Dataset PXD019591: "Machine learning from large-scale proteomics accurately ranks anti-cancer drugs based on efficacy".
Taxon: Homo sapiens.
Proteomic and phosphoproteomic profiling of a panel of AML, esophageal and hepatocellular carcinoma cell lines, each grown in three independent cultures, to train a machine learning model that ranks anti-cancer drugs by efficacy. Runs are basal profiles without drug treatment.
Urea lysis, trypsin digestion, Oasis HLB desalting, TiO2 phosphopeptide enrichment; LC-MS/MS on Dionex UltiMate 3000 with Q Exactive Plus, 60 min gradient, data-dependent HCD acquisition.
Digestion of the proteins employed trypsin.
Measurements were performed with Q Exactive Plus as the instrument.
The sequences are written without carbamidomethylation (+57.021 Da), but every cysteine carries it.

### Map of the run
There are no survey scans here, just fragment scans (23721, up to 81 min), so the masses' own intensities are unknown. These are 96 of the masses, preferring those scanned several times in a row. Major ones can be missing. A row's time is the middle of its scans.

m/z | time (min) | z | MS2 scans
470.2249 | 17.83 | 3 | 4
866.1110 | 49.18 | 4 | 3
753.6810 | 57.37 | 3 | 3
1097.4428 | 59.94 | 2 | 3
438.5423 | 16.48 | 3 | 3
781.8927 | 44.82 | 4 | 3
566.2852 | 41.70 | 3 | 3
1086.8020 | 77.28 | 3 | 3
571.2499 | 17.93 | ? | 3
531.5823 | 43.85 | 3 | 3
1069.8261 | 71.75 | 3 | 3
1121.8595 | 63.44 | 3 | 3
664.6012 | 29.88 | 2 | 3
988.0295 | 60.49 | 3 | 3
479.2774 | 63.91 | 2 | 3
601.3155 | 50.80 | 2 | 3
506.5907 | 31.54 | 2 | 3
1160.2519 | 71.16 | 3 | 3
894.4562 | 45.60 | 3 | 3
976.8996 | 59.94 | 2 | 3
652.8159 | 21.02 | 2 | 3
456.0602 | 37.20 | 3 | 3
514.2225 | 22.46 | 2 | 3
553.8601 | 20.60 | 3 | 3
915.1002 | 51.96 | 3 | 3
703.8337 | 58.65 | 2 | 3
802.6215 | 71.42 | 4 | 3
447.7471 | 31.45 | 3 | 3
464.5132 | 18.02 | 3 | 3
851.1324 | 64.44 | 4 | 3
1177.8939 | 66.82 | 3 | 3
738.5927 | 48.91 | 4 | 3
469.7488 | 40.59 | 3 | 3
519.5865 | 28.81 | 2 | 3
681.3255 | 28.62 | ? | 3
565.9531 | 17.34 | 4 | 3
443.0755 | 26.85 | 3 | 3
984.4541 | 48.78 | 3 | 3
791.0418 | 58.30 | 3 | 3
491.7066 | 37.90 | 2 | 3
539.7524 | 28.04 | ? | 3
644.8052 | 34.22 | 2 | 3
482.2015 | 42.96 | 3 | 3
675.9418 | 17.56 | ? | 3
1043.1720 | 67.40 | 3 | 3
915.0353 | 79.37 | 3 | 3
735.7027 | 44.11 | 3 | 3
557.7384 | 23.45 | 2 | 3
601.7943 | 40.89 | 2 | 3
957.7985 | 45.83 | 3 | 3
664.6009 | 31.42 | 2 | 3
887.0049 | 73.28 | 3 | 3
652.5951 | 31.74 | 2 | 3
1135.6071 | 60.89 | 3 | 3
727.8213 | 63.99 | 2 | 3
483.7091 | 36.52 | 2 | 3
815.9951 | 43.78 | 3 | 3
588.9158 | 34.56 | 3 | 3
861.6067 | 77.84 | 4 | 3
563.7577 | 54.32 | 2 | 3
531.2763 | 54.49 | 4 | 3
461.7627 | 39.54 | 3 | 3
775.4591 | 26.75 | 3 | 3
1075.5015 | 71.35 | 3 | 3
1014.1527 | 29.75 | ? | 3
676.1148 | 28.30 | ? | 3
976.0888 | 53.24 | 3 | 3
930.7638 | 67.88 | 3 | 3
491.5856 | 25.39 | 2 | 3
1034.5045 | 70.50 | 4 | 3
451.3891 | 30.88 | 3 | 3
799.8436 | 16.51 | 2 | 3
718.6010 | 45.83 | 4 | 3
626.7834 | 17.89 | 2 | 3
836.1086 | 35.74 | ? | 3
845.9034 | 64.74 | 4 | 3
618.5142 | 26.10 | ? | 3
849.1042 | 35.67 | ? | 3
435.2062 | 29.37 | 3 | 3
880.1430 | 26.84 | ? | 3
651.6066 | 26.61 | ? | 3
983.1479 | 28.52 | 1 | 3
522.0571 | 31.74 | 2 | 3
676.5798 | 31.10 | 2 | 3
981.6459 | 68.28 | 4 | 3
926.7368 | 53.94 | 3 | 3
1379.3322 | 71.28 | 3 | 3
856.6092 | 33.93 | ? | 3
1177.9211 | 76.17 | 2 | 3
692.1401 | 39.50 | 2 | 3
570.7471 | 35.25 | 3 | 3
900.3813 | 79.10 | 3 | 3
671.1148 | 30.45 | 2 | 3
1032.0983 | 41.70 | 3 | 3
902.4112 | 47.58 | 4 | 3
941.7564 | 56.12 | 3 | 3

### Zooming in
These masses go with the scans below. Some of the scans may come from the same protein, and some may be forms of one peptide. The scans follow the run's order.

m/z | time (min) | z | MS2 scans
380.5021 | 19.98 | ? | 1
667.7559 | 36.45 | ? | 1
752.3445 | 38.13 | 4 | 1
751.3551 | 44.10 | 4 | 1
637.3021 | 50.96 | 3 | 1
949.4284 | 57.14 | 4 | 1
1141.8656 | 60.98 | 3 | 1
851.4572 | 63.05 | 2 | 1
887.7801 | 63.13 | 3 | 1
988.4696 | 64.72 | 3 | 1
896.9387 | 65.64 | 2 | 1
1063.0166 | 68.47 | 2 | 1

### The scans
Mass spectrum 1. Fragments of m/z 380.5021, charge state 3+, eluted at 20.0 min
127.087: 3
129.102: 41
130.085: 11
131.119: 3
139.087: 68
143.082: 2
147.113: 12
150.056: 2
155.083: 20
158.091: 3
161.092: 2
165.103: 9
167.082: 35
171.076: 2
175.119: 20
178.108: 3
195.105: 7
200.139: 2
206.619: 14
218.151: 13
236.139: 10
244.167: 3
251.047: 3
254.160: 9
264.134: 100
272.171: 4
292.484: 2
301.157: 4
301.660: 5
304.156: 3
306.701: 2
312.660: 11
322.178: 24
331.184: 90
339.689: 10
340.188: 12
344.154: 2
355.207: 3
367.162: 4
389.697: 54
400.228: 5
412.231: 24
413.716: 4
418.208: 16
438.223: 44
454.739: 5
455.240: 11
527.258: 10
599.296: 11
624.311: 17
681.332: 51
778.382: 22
Call: S(ph)PPPGPDGHAK - confident, 99%
Source protein: tRNA (guanine-N(7)-)-methyltransferase non-catalytic subunit WDR4 (WDR4, P57081)
Fragment ions:
264.134,y5(2+)
389.697,y8(2+)
681.332,y7
438.223,y9(2+)
129.102,y1-18
167.082,b2-98
412.231,y4
778.382,y8
155.083,internal-PG
624.311,y6
418.208,b5-98
206.619,y4(2+)
218.151,y2
147.113,y1
312.660,y6(2+)
130.085,y1-17
527.258,y5
367.162,internal-PGPD
127.087,internal-PG-28
178.108,y3(2+)
355.207,y3
292.484,y9(3+)
200.139,y2-18

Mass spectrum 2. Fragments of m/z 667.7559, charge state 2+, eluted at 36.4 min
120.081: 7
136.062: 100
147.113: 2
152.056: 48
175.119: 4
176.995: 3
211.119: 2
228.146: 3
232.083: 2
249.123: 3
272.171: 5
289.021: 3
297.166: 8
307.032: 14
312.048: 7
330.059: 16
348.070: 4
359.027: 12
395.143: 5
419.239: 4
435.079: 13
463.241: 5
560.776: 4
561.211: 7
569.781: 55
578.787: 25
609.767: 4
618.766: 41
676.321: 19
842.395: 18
Call: ARS(ph)PS(ph)PCPFR - confident, 98%
Source protein: Inositol-trisphosphate 3-kinase B (ITPKB, P27987)
Fragment ions:
618.766,prec-98(2+)
676.321,y5
842.395,y7-98
297.166,b3-98
561.211,b5-98
120.081,imm. F
395.143,b3
419.239,y3
175.119,y1
228.146,b2
211.119,b2-17

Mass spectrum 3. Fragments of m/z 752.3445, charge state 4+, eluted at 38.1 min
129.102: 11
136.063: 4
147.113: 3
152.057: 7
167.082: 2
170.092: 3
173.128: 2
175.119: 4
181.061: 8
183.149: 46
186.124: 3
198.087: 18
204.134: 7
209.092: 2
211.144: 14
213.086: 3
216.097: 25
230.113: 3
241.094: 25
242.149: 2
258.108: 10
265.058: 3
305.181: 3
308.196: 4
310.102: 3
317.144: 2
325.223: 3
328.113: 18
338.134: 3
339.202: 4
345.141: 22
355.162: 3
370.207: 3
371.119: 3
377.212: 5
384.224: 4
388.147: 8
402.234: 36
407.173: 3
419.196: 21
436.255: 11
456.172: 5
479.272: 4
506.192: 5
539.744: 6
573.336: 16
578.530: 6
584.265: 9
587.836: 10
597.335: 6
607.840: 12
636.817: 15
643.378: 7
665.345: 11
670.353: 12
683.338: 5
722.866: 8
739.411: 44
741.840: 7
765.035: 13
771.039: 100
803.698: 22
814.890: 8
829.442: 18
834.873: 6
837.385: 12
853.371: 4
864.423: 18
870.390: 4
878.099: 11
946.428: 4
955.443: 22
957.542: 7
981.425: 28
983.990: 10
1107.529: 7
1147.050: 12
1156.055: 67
Call: not identified

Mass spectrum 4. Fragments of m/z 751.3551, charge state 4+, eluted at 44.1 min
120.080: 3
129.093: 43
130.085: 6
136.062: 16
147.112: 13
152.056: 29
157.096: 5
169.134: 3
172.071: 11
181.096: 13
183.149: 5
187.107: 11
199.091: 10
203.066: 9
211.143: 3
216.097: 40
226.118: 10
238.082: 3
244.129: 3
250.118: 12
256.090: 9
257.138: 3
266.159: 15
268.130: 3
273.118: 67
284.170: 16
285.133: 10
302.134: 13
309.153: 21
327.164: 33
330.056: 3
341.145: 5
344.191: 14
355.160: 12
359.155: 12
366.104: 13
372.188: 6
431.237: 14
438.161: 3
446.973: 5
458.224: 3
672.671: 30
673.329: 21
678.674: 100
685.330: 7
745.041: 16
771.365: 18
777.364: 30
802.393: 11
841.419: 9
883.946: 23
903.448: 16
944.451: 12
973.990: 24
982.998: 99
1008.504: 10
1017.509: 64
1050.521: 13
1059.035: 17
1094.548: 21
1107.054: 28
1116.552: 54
Call: TNGVSDVPTS(ph)PTLQRPTHMNQMVFHK - fairly confident, 85%; else something else - doubtful, 15%
Source protein: Tyrosine-protein kinase JAK2 (JAK2, O60674)
Fragment ions:
982.998,y16(2+)
273.118,b3
1017.509,y17-98(2+)
1116.552,y19-98(2+)
216.097,b2
777.364,y19(3+)
973.990,y16-18(2+)
883.946,y14(2+)
284.170,y2
903.448,y7
266.159,y2-18
431.237,y3
344.191,a4
366.104,internal-PTS(ph)
302.134,internal-VSD
147.112,y1
355.160,b4-17
359.155,internal-GVSD
172.071,internal-NG
187.107,internal-VS
285.133,internal-FH
226.118,internal-GVS-18
203.066,internal-SD
256.090,b3-17
685.330,y11(2+)
130.085,y1-17
372.188,b4
157.096,internal-GV
120.080,imm. F
244.129,internal-GVS
257.138,internal-FH-28

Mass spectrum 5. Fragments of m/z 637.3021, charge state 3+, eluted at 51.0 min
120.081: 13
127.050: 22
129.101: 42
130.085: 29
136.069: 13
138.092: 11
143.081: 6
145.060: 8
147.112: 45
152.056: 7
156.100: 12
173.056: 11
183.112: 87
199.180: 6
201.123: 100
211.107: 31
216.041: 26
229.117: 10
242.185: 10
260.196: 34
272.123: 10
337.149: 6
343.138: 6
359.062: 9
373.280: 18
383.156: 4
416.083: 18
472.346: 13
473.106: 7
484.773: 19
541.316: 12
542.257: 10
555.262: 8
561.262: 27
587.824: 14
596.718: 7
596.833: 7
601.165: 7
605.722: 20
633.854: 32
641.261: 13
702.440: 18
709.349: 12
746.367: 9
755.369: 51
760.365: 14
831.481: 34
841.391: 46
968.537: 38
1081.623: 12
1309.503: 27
Call: EVGDY(ph)GQLHETEVLLK - confident, 99%
Source protein: Tyrosine-protein kinase JAK2 (JAK2, O60674)
Fragment ions:
201.123,a2
755.369,y12(2+)
841.391,y14(2+)
147.112,y1
129.101,y1-18
968.537,y8
260.196,y2
831.481,y7
633.854,y11(2+)
211.107,b2-18
130.085,y1-17
561.262,y14(3+)
1309.503,b11
216.041,imm. Y(ph)
484.773,y8(2+)
416.083,internal-GDY(ph)
373.280,y3
702.440,y6
472.346,y4
1081.623,y9
541.316,y9(2+)
173.056,internal-GD
542.257,y13(3+)
272.123,internal-VGD
229.117,b2
242.185,y2-18
746.367,y12-18(2+)
359.062,internal-DY(ph)
145.060,internal-GD-28
596.833,y10-17(2+)
473.106,internal-GDY(ph)G
383.156,b4-18

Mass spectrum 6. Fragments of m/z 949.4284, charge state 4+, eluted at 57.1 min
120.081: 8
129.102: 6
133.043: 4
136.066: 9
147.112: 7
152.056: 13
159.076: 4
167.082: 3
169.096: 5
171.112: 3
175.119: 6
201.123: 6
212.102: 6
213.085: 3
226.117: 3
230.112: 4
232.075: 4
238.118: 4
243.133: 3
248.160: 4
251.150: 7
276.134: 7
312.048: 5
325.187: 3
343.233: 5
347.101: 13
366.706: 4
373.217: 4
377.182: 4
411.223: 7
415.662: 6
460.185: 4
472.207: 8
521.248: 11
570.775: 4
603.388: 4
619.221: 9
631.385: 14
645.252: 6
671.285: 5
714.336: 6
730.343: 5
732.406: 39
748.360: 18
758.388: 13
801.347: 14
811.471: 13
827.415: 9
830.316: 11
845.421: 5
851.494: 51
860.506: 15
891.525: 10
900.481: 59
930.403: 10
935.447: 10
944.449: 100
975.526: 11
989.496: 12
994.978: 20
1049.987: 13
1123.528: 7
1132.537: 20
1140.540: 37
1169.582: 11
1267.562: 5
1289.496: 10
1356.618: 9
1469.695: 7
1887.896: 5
Call: LHS(ph)SNPNLCADIEFQTPPSHLTDPLESSTDYTK - tentative, 60%; else LHSS(ph)NPNLCADIEFQTPPSHLTDPLESSTDYTK - doubtful, 35%
The site of the modification is ambiguous.
Source protein: Oxysterol-binding protein-related protein 6 (OSBPL6, Q9BZF3)
Fragment ions (best match):
944.449,y17(2+)
1140.540,y10
1132.537,y20(2+)
994.978,y18(2+)
347.101,internal-CAD
830.316,b7
521.248,b5-98
930.403,y8
935.447,y17-18(2+)
1289.496,b11
1356.618,y12
619.221,b5
120.081,imm. F
472.207,b8(2+)
1469.695,y13
251.150,b2
411.223,y3
147.112,y1
276.134,internal-FQ
212.102,internal-NP
129.102,y1-18
714.336,y6
645.252,b11(2+)
415.662,b7(2+)
671.285,internal-PNLCAD
845.421,b8-98
1887.896,y17
248.160,y2
133.043,imm. C(cam)
460.185,internal-LCAD
570.775,y10(2+)
230.112,internal-QT
232.075,internal-CA
377.182,internal-FQT
243.133,internal-IE
325.187,internal-PNL
213.085,internal-DP

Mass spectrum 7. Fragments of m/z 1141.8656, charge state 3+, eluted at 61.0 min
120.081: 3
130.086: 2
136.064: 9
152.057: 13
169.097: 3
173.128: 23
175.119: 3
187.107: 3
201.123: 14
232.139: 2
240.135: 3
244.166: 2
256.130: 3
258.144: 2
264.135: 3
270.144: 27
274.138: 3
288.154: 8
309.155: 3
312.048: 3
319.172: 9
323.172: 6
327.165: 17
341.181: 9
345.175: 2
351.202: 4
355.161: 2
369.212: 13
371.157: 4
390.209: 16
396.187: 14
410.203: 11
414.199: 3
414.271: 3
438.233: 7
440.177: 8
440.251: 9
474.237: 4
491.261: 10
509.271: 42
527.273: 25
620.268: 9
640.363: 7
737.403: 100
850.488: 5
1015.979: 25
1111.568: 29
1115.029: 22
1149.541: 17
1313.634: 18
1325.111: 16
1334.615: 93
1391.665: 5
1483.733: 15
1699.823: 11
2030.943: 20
Call: SISVSALPASDS(ph)PTPSFSEGLSDTCIPLHASGR - fairly confident, 95%
Source protein: Kinase suppressor of Ras 1 (KSR1, Q8IVT5)
Fragment ions:
737.403,y7
1334.615,y26-98(2+)
1111.568,y10
270.144,b3-18
527.273,y5
1015.979,y19(2+)
173.128,a2
1115.029,y21(2+)
2030.943,y19
1313.634,y12
1149.541,y22-98(2+)
390.209,y4
1483.733,y14
201.123,b2
369.212,y7(2+)
1699.823,y16
319.172,y3
288.154,b3
640.363,y6
850.488,y8
371.157,internal-PASD
169.097,internal-PA
256.130,internal-PAS
175.119,y1
187.107,internal-SV
264.135,y5(2+)
120.081,imm. F
274.138,internal-SVS
240.135,internal-VSA-18
258.144,internal-VSA
345.175,internal-SVSA
232.139,y2

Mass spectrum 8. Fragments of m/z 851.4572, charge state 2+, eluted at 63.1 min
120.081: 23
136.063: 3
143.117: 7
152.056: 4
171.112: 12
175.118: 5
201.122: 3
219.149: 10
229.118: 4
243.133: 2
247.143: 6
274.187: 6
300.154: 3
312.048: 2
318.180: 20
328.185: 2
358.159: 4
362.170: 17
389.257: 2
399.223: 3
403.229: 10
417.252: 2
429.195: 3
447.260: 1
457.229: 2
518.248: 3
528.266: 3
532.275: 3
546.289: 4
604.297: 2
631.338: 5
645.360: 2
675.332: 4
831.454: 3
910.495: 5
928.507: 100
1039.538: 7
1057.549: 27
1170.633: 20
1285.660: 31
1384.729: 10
Call: AVFVDLEPTVIDEVR - confident, 99%
Source protein: Tubulin alpha-1B chain (TUBA1B, P68363) (or a close relative)
Fragment ions:
928.507,y8
1285.660,y11
1057.549,y9
120.081,imm. F
318.180,b3
1170.633,y10
362.170,internal-FVD
171.112,b2
219.149,internal-VF-28
403.229,y3
1384.729,y12
1039.538,y9-18
143.117,a2
274.187,y2
247.143,internal-VF
175.118,y1
631.338,y5
910.495,y8-18
358.159,internal-DLE
229.118,internal-DL
532.275,b5
831.454,y7
201.122,internal-TV
243.133,internal-LE
389.257,a4
457.229,internal-VDLE
645.360,b6
417.252,b4
328.185,internal-VDL

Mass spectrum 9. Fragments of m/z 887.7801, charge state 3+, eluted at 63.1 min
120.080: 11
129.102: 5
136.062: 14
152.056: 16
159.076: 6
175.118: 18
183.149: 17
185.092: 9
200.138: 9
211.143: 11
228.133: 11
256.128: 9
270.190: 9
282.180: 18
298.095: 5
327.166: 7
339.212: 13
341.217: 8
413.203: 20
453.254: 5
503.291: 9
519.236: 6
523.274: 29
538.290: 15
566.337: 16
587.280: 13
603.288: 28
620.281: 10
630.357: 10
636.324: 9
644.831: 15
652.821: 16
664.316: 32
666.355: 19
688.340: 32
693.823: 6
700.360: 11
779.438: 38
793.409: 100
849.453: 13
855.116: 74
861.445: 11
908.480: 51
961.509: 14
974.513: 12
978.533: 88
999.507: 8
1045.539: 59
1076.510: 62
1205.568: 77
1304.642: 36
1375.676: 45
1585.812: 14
Call: RLS(ph)NLPTVDPIAVCHELYNTIR - confident, 99%
Source protein: Protein polybromo-1 (PBRM1, Q86U86)
Fragment ions:
793.409,y13(2+)
978.533,b9-98
1205.568,y9
855.116,prec-98(3+)
1076.510,b9
1045.539,y8
908.480,y7
1375.676,y11
779.438,y6
1304.642,y10
664.316,b5
688.340,y11(2+)
523.274,y8(2+)
603.288,y9(2+)
413.203,internal-PTVD
666.355,y5
282.180,internal-PIA
175.118,y1
183.149,internal-LP-28
652.821,y10(2+)
566.337,b5-98
1585.812,y13
587.280,b10(2+)
339.212,b3-98
211.143,internal-LP
228.133,internal-NL
630.357,b12-98(2+)
636.324,a5
503.291,y4
270.190,b2
200.138,internal-NL-28
999.507,y17(2+)
453.254,b4-98
298.095,internal-CH

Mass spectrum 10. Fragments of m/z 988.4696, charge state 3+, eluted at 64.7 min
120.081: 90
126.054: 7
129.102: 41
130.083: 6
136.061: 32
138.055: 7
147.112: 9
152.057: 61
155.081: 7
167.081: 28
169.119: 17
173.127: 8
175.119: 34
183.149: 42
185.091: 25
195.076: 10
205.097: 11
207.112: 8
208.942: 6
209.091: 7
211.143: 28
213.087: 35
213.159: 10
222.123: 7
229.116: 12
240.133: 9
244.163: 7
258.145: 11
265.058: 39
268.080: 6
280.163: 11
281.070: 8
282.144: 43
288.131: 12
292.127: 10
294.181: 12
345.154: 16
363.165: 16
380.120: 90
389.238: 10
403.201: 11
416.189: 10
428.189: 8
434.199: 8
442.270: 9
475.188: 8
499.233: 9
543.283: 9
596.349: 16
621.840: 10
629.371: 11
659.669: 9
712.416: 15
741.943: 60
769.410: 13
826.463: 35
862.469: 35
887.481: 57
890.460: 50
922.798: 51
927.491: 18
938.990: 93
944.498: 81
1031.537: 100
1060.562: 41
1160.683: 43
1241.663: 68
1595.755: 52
Call: ASFGATGGPPAHLLT(ph)PS(ph)PLSGPGGSSLLEK - leaning, 70%; else ASFGAT(ph)GGPPAHLLTPS(ph)PLSGPGGSSLLEK - doubtful, 10%; else ASFGAT(ph)GGPPAHLLT(ph)PSPLSGPGGSSLLEK - doubtful, 5%; else something else - doubtful, 15%
The site of the modification is ambiguous.
Source protein: Histone-lysine N-methyltransferase 2D (KMT2D, O14686)
Fragment ions (best match):
1031.537,y11
120.081,imm. F
944.498,y10
1241.663,y13
887.481,y9
129.102,y1-18
363.165,b4
345.154,b4-18
288.131,b3-18
258.145,y2-18
629.371,internal-PPAHLL
292.127,internal-SFG
389.238,y3
416.189,b5-18
147.112,y1
434.199,b5

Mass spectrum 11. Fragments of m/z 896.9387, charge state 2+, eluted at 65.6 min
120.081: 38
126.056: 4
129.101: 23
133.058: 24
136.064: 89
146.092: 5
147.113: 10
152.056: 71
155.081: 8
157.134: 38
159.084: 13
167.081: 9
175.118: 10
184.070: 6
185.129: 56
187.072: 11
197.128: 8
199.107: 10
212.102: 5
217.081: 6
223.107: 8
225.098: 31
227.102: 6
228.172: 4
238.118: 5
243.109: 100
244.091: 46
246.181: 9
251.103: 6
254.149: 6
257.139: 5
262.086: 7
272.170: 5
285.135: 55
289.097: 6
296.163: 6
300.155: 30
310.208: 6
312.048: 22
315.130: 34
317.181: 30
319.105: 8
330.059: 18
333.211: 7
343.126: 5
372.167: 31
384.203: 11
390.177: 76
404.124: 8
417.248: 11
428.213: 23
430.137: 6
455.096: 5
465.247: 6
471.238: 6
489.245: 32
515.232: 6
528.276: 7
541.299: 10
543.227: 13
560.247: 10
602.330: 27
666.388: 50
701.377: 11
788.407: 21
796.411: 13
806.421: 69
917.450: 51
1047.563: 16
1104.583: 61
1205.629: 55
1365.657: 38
Call: LADQCTGLQGFLVFHS - confident, 99%
Source protein: Tubulin alpha-1B chain (TUBA1B, P68363) (or a close relative)
Fragment ions:
243.109,y2
390.177,y3
806.421,y7
1104.583,y10
185.129,b2
285.135,internal-FH
1205.629,y11
917.450,y8-17
244.091,internal-DQ
157.134,a2
1365.657,y12
120.081,imm. F
315.130,internal-ADQ
489.245,y4
225.098,y2-18
372.167,y3-18
300.155,b3
602.330,y5
428.213,b4
788.407,y7-18
1047.563,y9
187.072,internal-AD
417.248,internal-GFLV
384.203,internal-VFH
404.124,internal-DQC
319.105,internal-CTG
262.086,internal-CT
289.097,internal-QC
471.238,y4-18
257.139,internal-FH-28

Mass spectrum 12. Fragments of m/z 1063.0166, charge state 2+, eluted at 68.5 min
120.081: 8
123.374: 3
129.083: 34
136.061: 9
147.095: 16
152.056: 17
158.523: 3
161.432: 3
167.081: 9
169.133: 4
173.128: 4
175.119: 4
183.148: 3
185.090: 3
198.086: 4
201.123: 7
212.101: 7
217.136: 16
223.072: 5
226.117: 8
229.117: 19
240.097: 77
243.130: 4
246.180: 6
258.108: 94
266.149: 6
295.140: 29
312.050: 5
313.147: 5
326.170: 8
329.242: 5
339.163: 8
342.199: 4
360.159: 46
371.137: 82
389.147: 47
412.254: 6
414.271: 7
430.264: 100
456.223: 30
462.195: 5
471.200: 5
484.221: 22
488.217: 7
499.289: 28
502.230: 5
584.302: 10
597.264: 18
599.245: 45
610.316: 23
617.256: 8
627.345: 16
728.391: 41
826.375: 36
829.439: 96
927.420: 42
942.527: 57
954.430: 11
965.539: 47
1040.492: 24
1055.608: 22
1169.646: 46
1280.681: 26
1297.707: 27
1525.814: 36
Call: EQMIDLQNLLTTQS(ph)PSVK - confident, 99%
Source protein: U3 small nucleolar RNA-associated protein 14 homolog A (UTP14A, Q9BVJ6)
Fragment ions:
430.264,y4
829.439,y8-98
258.108,b2
371.137,b3-18
240.097,b2-18
942.527,y9-98
389.147,b3
360.159,internal-MID
1169.646,y11-98
599.245,b5-18
927.420,y8
728.391,y7-98
826.375,y7
1525.814,y14-98
499.289,y5-98
1297.707,y12-98
1040.492,y9
484.221,b4-18
1055.608,y10-98
229.117,internal-ID
597.264,y5
627.345,y6-98
954.430,b8-18
167.081,internal-PS-18
617.256,b5
201.123,internal-ID-28
488.217,internal-QMID
246.180,y2
412.254,y4-18
502.230,b4
342.199,internal-IDL
185.090,internal-PS

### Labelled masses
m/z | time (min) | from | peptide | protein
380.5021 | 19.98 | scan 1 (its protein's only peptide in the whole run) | S(ph)PPPGPDGHAK | WDR4 (rests on one peptide)
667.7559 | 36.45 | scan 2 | ARS(ph)PS(ph)PCPFR | ITPKB
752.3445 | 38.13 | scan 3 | unknown | -
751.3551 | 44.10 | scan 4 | TNGVSDVPTS(ph)PTLQRPTHMNQMVFHK | JAK2
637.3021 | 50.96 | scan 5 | EVGDY(ph)GQLHETEVLLK | JAK2
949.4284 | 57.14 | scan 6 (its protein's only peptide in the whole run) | LHS(ph)SNPNLCADIEFQTPPSHLTDPLESSTDYTK (site uncertain) | OSBPL6 (rests on one peptide)
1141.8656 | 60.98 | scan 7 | SISVSALPASDS(ph)PTPSFSEGLSDTCIPLHASGR | KSR1
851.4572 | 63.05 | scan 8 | AVFVDLEPTVIDEVR | TUBA1B (or a close relative)
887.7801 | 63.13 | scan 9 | RLS(ph)NLPTVDPIAVCHELYNTIR | PBRM1
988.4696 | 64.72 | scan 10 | ASFGATGGPPAHLLT(ph)PS(ph)PLSGPGGSSLLEK (site uncertain) | KMT2D
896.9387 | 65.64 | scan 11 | LADQCTGLQGFLVFHS | TUBA1B (or a close relative)
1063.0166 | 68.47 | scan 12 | EQMIDLQNLLTTQS(ph)PSVK | UTP14A

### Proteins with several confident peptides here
- Scans 4 and 5: 2 peptides of Tyrosine-protein kinase JAK2 (JAK2, O60674). These scans cover residues 514-539 and 566-581 of its 1132 residues.
- Scans 8 and 11: 2 peptides of Tubulin alpha-1B chain (TUBA1B, P68363). These scans cover residues 65-79 and 125-140 of its 451 residues. Each could also come from a close relative.